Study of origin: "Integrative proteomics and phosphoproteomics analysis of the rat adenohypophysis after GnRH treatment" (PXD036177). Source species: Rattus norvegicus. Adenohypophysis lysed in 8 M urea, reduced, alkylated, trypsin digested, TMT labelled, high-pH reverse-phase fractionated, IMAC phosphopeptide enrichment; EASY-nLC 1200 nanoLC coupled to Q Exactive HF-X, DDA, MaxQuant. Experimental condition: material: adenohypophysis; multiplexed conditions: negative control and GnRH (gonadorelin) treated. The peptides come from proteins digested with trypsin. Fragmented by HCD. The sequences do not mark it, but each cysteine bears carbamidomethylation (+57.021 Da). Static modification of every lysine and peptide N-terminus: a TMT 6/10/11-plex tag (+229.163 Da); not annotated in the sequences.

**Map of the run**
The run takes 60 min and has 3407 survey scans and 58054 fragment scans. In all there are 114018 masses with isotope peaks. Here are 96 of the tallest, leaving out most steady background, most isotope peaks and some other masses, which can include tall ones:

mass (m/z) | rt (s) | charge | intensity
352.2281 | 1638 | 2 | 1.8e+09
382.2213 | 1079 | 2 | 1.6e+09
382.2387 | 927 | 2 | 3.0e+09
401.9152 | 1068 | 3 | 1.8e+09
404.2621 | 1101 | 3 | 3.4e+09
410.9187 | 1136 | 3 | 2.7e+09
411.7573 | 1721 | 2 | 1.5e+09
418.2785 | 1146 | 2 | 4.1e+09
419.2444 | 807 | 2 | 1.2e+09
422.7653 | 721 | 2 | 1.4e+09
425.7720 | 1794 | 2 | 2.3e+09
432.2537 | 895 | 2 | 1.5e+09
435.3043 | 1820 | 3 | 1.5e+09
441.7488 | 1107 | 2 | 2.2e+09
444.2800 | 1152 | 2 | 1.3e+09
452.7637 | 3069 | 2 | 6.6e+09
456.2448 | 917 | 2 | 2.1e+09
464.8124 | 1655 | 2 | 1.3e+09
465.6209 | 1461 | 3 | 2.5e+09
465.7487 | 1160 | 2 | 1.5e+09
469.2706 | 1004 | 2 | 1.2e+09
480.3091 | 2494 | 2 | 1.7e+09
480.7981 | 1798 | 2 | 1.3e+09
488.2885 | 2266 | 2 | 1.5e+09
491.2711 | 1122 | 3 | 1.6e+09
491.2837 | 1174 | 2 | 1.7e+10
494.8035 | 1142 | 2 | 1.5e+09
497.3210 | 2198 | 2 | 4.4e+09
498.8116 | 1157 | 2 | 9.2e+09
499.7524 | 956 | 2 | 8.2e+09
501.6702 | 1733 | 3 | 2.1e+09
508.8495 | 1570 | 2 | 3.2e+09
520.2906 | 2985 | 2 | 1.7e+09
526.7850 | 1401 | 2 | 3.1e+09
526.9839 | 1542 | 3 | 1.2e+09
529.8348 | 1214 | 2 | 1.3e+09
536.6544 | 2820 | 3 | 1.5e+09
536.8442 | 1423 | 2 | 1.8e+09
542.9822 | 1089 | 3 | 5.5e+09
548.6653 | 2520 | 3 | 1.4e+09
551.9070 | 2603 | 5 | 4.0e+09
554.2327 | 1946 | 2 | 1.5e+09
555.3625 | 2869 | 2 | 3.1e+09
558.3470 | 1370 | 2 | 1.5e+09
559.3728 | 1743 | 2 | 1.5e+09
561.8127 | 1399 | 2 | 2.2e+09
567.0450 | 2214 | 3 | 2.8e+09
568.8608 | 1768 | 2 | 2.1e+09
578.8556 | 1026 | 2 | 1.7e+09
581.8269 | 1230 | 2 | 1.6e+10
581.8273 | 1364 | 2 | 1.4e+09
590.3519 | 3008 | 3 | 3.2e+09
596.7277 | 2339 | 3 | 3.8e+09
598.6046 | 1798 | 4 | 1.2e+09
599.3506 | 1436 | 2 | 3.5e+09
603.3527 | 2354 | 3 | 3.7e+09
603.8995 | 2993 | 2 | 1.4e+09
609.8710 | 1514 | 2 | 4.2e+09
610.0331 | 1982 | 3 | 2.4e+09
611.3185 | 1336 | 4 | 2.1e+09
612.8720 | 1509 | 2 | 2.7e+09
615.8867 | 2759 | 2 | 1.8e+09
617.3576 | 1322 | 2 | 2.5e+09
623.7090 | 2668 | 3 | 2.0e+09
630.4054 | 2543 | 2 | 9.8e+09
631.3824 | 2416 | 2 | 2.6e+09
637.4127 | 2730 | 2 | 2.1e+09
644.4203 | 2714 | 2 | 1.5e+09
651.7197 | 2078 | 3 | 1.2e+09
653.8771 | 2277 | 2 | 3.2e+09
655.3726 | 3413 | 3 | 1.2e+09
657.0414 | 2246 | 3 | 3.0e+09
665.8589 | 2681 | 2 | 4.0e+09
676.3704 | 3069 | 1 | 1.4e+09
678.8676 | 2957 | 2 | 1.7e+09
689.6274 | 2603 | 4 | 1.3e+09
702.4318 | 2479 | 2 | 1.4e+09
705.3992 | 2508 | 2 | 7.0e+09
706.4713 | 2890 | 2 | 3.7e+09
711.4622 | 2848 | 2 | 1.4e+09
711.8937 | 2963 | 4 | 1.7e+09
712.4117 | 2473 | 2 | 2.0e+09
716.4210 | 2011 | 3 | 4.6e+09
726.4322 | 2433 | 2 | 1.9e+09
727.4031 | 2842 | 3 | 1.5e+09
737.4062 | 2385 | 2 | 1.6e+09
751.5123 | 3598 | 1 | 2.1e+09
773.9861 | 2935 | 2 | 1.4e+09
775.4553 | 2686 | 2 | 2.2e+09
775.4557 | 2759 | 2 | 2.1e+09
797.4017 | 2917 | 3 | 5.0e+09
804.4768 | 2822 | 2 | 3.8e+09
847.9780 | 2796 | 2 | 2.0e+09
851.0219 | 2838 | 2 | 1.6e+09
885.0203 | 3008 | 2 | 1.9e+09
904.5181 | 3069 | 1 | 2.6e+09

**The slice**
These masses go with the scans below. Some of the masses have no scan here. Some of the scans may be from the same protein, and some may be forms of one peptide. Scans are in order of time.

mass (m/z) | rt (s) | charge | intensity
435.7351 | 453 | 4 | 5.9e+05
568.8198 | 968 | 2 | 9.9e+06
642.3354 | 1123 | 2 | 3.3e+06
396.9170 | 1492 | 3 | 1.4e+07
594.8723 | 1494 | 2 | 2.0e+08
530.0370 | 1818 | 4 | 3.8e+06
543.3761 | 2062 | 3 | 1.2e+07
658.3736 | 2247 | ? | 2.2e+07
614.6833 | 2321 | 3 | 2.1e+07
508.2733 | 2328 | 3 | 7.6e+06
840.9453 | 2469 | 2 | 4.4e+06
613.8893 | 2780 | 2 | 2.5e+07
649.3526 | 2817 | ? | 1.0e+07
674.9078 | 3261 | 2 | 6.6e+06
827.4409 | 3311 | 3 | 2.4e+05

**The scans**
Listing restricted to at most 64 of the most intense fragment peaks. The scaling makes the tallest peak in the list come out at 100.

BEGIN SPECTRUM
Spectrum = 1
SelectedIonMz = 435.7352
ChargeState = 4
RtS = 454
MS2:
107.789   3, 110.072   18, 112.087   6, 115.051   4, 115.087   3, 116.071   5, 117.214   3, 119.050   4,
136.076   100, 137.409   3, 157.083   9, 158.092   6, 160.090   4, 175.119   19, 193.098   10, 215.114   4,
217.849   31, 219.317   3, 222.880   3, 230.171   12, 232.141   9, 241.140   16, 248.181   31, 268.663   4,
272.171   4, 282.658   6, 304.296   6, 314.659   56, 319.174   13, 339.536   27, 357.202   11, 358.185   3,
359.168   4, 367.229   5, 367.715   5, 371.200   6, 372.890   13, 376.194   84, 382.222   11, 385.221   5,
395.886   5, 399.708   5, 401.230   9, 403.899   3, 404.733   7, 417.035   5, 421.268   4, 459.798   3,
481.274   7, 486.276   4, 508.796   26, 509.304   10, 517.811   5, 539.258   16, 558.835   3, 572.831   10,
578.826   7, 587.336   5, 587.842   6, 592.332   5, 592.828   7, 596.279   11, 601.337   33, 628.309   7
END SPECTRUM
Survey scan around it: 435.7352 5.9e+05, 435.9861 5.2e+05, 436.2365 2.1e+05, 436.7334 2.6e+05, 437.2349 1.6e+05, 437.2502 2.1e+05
Peaks accounted for: none
Top candidate: unknown

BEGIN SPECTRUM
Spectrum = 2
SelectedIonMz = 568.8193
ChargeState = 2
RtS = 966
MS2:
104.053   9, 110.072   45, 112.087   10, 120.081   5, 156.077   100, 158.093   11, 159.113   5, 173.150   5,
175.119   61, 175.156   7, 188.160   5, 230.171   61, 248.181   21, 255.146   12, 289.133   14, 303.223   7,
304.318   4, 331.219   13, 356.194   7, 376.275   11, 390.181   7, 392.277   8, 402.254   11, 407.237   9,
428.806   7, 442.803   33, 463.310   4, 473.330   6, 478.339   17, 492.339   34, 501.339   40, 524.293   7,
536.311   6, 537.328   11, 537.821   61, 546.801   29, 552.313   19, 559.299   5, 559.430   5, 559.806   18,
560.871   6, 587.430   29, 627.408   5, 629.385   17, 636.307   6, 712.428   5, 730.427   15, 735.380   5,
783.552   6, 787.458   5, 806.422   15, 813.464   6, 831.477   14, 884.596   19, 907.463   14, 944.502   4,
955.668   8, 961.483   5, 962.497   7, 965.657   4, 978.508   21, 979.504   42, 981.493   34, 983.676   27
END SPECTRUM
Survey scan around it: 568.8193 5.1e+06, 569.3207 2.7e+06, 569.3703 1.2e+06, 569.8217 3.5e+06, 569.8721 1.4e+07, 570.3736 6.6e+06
Peaks accounted for:
| m/z | ion |
|---|---|
| 175.119 | y1 +R |
| 636.307 | y5 |
| 735.380 | y6 +V |
| 806.422 | y7 +A |
| 331.219 | b1 +T |
| 402.254 | b2 +A |
| 629.385 | b4 +VQ |
| 730.427 | b5 +T |
| 831.477 | b6 +T |
| 158.093 | y1-17 |
| 289.133 | y2-17 |
| 390.181 | y3-17 |
| 712.428 | b5-18 |
| 813.464 | b6-18 |
| 944.502 | b7-18 |
| 303.223 | a1 |
| 473.330 | a3 |
| 559.806 | p-18^2 |
| 104.053 | Imm-M |
| 112.087 | Imm-R-17 |
| 230.171 | cleaved tag |
Top candidate: TAVQTTMR
Confidence: 0.99
Source protein: Ubiquitin-associated domain-containing protein 1 (Ubac1, Q5XIR9)

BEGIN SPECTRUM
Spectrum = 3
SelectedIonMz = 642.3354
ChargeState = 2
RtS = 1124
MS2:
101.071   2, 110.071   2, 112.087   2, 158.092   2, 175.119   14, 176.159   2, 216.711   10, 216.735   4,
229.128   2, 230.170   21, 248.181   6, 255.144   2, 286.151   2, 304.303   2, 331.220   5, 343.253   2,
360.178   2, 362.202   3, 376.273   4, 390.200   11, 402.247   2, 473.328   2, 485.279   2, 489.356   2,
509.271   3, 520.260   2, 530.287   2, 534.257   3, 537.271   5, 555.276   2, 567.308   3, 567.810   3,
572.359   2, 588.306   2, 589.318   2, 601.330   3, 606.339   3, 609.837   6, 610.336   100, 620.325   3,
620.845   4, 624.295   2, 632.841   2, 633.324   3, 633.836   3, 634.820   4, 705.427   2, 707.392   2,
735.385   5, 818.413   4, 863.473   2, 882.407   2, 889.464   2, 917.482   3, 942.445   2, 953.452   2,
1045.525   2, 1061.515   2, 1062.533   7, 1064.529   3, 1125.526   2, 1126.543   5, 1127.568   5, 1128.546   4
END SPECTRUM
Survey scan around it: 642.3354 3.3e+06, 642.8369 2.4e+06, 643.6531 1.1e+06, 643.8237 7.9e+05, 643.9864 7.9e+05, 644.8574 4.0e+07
Peaks accounted for:
| m/z | ion |
|---|---|
| 175.119 | y1 +R |
| 402.247 | y3 +VQ |
| 953.452 | y7 |
| 331.220 | b1 +T |
| 606.339 | b3 +FQ |
| 735.385 | b4 +E |
| 882.407 | b5 +M[+15.9949] |
| 158.092 | y1-17 |
| 286.151 | y2-17 |
| 589.318 | b3-17 |
| 707.392 | a4 |
| 610.336 | p-64^2 |
| 633.324 | p-18^2 |
| 101.071 | Imm-Q |
| 112.087 | Imm-R-17 |
| 230.170 | cleaved tag |
Top candidate: TFQEM[+15.9949]VQR
Confidence: 0.90
Source protein: Anaphase-promoting complex subunit 2 (Anapc2, F7EWF8)

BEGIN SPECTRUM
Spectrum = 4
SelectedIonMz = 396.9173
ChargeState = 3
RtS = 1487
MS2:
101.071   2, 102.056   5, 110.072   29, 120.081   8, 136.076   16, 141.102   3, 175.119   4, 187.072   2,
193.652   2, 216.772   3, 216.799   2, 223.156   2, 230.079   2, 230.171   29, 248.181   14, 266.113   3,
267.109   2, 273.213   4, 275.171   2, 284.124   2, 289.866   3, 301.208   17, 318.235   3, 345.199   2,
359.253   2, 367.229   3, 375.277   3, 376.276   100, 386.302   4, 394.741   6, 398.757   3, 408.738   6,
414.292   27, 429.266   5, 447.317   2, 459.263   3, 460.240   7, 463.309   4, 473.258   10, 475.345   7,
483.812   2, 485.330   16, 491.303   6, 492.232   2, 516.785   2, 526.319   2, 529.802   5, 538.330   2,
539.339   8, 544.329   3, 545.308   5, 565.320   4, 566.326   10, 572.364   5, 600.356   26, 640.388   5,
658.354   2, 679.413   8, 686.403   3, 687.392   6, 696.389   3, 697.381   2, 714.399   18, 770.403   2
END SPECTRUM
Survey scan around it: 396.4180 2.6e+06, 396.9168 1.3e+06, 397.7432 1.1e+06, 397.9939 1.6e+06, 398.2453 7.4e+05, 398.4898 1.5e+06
Peaks accounted for:
| m/z | ion |
|---|---|
| 376.276 | y1 +K |
| 475.345 | y2 +V |
| 301.208 | b1 +A |
| 414.292 | b2 +I |
| 485.330 | b3 +A |
| 600.356 | b4 +D |
| 714.399 | b5 +N |
| 359.253 | y1-17 |
| 572.364 | y3-17 |
| 686.403 | y4-18 |
| 687.392 | y4-17 |
| 696.389 | b5-18 |
| 273.213 | a1 |
| 187.072 | int. AD |
| 230.079 | int. DN |
| 230.171 | cleaved tag |
Top candidate: AIADNVK
Confidence: 0.98
Source protein: Triosephosphate isomerase (Tpi1, P48500)

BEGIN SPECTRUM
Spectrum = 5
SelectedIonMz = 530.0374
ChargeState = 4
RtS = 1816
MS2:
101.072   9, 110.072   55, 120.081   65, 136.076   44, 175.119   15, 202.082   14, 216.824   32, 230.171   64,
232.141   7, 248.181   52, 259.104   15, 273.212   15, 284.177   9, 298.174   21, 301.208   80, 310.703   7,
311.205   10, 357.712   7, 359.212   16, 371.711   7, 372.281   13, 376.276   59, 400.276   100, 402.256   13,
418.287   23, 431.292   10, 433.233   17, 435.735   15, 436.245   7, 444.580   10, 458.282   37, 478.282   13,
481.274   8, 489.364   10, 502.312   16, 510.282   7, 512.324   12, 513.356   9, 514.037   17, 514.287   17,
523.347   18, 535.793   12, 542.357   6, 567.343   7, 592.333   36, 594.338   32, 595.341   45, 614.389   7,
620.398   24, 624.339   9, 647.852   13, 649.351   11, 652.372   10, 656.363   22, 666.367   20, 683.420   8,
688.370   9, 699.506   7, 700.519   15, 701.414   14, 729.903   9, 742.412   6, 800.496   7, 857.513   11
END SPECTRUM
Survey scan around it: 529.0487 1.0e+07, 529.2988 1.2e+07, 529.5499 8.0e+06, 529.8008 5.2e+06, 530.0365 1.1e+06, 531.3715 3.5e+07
Peaks accounted for:
| m/z | ion |
|---|---|
| 175.119 | y1 +R |
| 510.282 | y6^2 |
| 624.339 | y8^2 +LD |
| 688.370 | y9^2 +Q |
| 458.282 | b2 +ID |
| 595.341 | b3 +H |
| 298.174 | b3^2 |
| 742.412 | b4 +F |
| 371.711 | b4^2 |
| 435.735 | b5^2 +Q |
| 478.282 | y6-64^2 |
| 592.333 | y8-64^2 |
| 656.363 | y9-64^2 |
| 567.343 | a3 |
| 514.037 | p-64^4 |
| 101.072 | Imm-Q |
| 110.072 | Imm-H |
| 120.081 | Imm-F |
| 230.171 | cleaved tag |
| 514.287 | p-64^4 13C |
Top candidate: IDHFQLDNEKPM[+15.9949]R
Confidence: 0.99
Source protein: Coiled-coil domain-containing protein 80 (Ccdc80, Q6QD51)

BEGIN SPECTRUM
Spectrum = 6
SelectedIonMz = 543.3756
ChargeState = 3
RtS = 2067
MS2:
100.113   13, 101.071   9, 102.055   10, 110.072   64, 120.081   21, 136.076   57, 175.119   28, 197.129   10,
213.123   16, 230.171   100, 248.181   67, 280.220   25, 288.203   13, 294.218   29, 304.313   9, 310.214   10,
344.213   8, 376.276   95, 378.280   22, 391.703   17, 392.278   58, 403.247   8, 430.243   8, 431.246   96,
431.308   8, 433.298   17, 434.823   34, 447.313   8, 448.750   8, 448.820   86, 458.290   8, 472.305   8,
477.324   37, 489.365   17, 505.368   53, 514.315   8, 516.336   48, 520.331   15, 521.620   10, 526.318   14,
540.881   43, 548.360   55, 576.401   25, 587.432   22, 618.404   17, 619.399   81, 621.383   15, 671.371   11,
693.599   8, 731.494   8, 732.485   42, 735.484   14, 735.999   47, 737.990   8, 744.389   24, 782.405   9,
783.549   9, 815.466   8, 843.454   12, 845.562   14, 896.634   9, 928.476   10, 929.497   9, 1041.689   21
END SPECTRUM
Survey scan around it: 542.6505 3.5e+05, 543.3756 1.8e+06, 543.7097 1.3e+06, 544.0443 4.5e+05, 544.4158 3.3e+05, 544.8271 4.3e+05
Peaks accounted for:
| m/z | ion |
|---|---|
| 376.276 | y1 +K |
| 477.324 | y2 +T |
| 548.360 | y3 +A |
| 619.399 | y4 +A |
| 732.485 | y5 +I |
| 845.562 | y6 +I |
| 1041.689 | y8 +PV |
| 587.432 | b1 +K |
| 294.218 | b1^2 |
| 783.549 | b3 +PV |
| 392.278 | b3^2 |
| 896.634 | b4 +I |
| 448.820 | b4^2 |
| 505.368 | b5^2 +I |
| 540.881 | b6^2 +A |
| 576.401 | b7^2 +A |
| 197.129 | int. PV |
| 310.214 | int. PVI |
| 230.171 | cleaved tag |
Top candidate: KPVIIAATK
Confidence: 0.99
Source protein: Rho GTPase-activating protein 5 (Arhgap5, A6HBI5)

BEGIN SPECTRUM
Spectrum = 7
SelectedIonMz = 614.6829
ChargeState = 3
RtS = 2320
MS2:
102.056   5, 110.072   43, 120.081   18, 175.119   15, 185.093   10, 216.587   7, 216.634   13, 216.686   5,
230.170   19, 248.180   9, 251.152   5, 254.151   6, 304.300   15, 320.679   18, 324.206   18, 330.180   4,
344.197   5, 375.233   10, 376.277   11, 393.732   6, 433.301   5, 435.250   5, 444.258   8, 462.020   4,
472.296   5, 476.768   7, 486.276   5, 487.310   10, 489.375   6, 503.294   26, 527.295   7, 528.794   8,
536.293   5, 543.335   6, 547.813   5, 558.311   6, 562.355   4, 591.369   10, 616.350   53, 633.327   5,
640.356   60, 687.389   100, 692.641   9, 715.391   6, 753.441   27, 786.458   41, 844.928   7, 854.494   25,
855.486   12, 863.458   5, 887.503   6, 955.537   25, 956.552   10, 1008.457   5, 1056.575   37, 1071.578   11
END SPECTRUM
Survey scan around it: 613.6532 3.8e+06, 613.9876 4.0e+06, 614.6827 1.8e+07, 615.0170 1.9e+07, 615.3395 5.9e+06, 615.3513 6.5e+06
Peaks accounted for:
| m/z | ion |
|---|---|
| 175.119 | y1 +R |
| 375.233 | y3 +VT |
| 503.294 | y4 +Q |
| 640.356 | y5 +H |
| 320.679 | y5^2 |
| 753.441 | y6 +L |
| 854.494 | y7 +T |
| 955.537 | y8 +T |
| 1056.575 | y9 +T |
| 528.794 | y9^2 |
| 487.310 | b3 +VSA |
| 616.350 | b4 +E |
| 687.389 | b5 +A |
| 786.458 | b6 +V |
| 887.503 | b7 +T |
| 486.276 | y4-17 |
| 1071.578 | b9-18 |
| 251.152 | int. LH |
| 102.056 | Imm-E |
| 110.072 | Imm-H |
| 230.170 | cleaved tag |
Top candidate: VSAEAVTTTLHQVTR
Confidence: 0.99
Source protein: Anaphase-promoting complex subunit 2 (Anapc2, F7EWF8)

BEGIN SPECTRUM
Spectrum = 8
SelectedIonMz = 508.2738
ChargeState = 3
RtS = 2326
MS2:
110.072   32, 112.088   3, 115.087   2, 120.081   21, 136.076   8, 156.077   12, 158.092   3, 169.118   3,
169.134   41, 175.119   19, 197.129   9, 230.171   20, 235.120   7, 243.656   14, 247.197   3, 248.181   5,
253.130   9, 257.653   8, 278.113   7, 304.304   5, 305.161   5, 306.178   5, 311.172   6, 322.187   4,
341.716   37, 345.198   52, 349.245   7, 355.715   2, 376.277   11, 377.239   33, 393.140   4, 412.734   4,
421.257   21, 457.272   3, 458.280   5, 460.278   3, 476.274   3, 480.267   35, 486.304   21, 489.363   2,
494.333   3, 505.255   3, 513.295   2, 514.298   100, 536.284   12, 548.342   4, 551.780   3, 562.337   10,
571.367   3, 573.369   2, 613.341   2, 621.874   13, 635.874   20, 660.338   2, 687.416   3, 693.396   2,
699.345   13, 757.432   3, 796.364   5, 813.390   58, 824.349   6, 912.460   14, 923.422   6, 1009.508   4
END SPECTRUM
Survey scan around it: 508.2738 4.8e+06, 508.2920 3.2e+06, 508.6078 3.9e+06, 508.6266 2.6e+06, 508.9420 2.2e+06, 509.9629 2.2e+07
Peaks accounted for:
| m/z | ion |
|---|---|
| 175.119 | y1 +R |
| 322.187 | y2 +F |
| 421.257 | y3 +V |
| 536.284 | y4 +D |
| 699.345 | y5 +Y |
| 813.390 | y6 +N |
| 912.460 | y7 +V |
| 1009.508 | y8 +P |
| 505.255 | y8^2 |
| 377.239 | b1 +F |
| 514.298 | b2 +H |
| 257.653 | b2^2 |
| 306.178 | b3^2 +P |
| 355.715 | b4^2 +V |
| 412.734 | b5^2 +N |
| 551.780 | b7^2 +YD |
| 158.092 | y1-17 |
| 305.161 | y2-17 |
| 796.364 | y6-17 |
| 349.245 | a1 |
| 486.304 | a2 |
| 169.134 | int. PV-28 |
| 197.129 | int. PV |
| 235.120 | int. HP |
| 278.113 | int. NY |
| 311.172 | int. PVN |
| 393.140 | int. NYD |
| 110.072 | Imm-H |
| 112.088 | Imm-R-17 |
| 120.081 | Imm-F |
| 136.076 | Imm-Y |
| 230.171 | cleaved tag |
Top candidate: FHPVNYDVFR
Confidence: 0.99
Source protein: Rho GTPase-activating protein 5 (Arhgap5, A6HBI5)

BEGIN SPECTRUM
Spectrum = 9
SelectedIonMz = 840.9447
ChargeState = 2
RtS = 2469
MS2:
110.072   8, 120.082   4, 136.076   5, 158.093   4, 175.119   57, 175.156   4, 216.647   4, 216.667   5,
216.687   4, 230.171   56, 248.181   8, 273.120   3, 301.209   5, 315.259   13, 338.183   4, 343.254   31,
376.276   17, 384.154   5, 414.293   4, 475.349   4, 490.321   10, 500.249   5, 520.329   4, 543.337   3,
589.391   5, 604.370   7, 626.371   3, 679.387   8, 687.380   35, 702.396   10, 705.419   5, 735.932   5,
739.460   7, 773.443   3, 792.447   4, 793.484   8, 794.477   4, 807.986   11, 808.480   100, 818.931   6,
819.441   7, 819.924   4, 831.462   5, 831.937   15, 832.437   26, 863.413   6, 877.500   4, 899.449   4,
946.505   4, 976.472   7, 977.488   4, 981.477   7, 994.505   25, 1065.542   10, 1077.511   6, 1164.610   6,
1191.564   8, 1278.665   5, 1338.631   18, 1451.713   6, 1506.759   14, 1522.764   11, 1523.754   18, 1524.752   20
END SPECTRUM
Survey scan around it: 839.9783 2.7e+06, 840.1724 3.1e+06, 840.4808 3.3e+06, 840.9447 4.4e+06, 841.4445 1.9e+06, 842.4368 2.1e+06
Peaks accounted for:
| m/z | ion |
|---|---|
| 175.119 | y1 +R |
| 687.380 | y6 |
| 976.472 | y9 +SSD |
| 1077.511 | y10 +T |
| 1191.564 | y11 +N |
| 1338.631 | y12 +F |
| 343.254 | b1 +L |
| 490.321 | b2 +F |
| 604.370 | b3 +N |
| 705.419 | b4 +T |
| 792.447 | b5 +S |
| 994.505 | b7 +SD |
| 1065.542 | b8 +A |
| 1164.610 | b9 +V |
| 1278.665 | b10 +N |
| 1506.759 | b12 +LD |
| 158.093 | y1-17 |
| 273.120 | y2-17 |
| 500.249 | y4-17 |
| 977.488 | b7-17 |
| 315.259 | a1 |
| 831.937 | p-18^2 |
| 832.437 | p-17^2 |
| 120.082 | Imm-F |
| 230.171 | cleaved tag |
Top candidate: LFNTSSDAVNLDR
Confidence: 0.99
Source protein: Ubiquitin carboxyl-terminal hydrolase 46 (Usp46, F1M625)

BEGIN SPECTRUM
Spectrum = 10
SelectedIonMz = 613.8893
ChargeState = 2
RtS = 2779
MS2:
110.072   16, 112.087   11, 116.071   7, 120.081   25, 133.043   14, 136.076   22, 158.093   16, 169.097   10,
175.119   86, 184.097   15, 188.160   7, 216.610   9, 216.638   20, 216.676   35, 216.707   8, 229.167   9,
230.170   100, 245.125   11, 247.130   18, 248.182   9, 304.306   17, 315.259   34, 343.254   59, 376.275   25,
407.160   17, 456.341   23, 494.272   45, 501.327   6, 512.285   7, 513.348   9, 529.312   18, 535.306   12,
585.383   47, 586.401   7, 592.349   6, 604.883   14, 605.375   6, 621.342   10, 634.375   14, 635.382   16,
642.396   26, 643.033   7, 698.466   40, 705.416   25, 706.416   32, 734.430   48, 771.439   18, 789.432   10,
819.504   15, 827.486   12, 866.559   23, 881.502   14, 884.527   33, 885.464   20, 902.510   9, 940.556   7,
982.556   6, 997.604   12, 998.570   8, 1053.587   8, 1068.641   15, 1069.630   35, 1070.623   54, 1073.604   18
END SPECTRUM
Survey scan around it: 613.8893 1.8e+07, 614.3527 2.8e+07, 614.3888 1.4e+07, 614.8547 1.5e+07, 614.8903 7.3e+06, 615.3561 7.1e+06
Peaks accounted for:
| m/z | ion |
|---|---|
| 175.119 | y1 +R |
| 529.312 | y5 |
| 642.396 | y6 +I |
| 771.439 | y7 +E |
| 884.527 | y8 +L |
| 343.254 | b1 +L |
| 456.341 | b2 +L |
| 585.383 | b3 +E |
| 698.466 | b4 +I |
| 866.559 | b6 +PA |
| 158.093 | y1-17 |
| 245.125 | y2-17 |
| 512.285 | y5-17 |
| 315.259 | a1 |
| 604.883 | p-18^2 |
| 605.375 | p-17^2 |
| 112.087 | Imm-R-17 |
| 230.170 | cleaved tag |
Top candidate: LLEIPAVSR
Confidence: 0.99
Source protein: Zinc finger and BTB domain-containing protein 7A (Zbtb7a, Q9QZ48)

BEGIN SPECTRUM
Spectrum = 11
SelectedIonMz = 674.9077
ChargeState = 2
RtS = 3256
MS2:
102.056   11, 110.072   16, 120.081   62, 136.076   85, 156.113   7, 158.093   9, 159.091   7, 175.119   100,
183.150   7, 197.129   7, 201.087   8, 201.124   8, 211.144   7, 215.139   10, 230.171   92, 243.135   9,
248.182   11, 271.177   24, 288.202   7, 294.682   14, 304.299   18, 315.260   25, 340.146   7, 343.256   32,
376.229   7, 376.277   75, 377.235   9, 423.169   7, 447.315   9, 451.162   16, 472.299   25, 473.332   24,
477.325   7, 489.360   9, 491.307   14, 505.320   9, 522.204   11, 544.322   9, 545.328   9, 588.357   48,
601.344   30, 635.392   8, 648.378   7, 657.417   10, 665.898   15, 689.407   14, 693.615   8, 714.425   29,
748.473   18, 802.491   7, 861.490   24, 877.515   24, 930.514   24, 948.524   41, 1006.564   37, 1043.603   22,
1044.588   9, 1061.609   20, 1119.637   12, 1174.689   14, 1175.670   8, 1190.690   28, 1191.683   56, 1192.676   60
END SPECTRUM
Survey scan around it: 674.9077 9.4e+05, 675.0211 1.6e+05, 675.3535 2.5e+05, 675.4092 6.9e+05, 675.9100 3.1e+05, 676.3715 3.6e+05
Peaks accounted for:
| m/z | ion |
|---|---|
| 175.119 | y1 +R |
| 288.202 | y2 +I |
| 635.392 | y5 +FSI |
| 748.473 | y6 +L |
| 877.515 | y7 +E |
| 1006.564 | y8 +E |
| 343.256 | b1 +I |
| 472.299 | b2 +E |
| 601.344 | b3 +E |
| 714.425 | b4 +L |
| 861.490 | b5 +F |
| 948.524 | b6 +S |
| 1061.609 | b7 +I |
| 1174.689 | b8 +I |
| 158.093 | y1-17 |
| 271.177 | y2-17 |
| 930.514 | b6-18 |
| 1043.603 | b7-18 |
| 315.260 | a1 |
| 665.898 | p-18^2 |
| 201.124 | int. SI |
| 215.139 | int. EL-28 |
| 243.135 | int. EL |
| 102.056 | Imm-E |
| 120.081 | Imm-F |
| 230.171 | cleaved tag |
Top candidate: IEELFSIIR
Confidence: 0.99
Source protein: Anaphase-promoting complex subunit 2 (Anapc2, F7EWF8)

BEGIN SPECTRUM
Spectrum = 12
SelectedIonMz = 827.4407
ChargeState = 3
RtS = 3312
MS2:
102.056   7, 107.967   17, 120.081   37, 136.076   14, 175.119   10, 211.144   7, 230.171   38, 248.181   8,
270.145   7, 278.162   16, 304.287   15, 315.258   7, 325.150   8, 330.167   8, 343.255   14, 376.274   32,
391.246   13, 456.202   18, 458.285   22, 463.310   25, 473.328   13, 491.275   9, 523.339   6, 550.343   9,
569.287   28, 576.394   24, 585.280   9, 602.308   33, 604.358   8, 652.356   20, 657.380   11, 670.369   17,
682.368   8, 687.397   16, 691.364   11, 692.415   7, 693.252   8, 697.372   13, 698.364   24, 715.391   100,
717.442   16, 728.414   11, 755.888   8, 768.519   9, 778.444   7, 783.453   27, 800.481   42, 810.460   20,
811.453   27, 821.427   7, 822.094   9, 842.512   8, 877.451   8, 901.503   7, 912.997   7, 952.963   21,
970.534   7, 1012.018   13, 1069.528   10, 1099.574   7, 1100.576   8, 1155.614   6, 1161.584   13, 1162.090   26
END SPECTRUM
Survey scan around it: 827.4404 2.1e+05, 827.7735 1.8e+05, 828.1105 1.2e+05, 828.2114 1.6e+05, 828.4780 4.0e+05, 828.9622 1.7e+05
Peaks accounted for: none
Top candidate: unknown

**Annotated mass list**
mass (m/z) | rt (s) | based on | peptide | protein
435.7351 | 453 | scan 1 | not assigned | -
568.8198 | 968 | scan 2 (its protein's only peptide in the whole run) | TAVQTTMR | Ubac1 (rests on one peptide)
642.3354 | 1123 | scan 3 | TFQEM[+15.9949]VQR | Anapc2
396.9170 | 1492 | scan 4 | AIADNVK | Tpi1
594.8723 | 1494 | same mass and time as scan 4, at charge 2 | AIADNVK | Tpi1
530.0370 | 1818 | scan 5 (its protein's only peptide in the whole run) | IDHFQLDNEKPM[+15.9949]R | Ccdc80 (rests on one peptide)
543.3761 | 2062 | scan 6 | KPVIIAATK | Arhgap5
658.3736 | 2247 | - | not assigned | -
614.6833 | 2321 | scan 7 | VSAEAVTTTLHQVTR | Anapc2
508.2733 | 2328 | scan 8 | FHPVNYDVFR | Arhgap5
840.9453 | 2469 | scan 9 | LFNTSSDAVNLDR | Usp46
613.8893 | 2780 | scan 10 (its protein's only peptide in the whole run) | LLEIPAVSR | Zbtb7a (rests on one peptide)
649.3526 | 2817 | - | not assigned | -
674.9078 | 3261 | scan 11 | IEELFSIIR | Anapc2
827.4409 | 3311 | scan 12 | not assigned | -

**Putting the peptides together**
- Scans 3, 7 and 11: 3 peptides of Anaphase-promoting complex subunit 2 (Anapc2, F7EWF8). These scans cover residues 182-189, 270-284 and 355-363 of its 897 residues.
- Scans 6 and 8: 2 peptides of Rho GTPase-activating protein 5 (Arhgap5, A6HBI5). These scans cover residues 192-200 and 1378-1387 of its 1503 residues.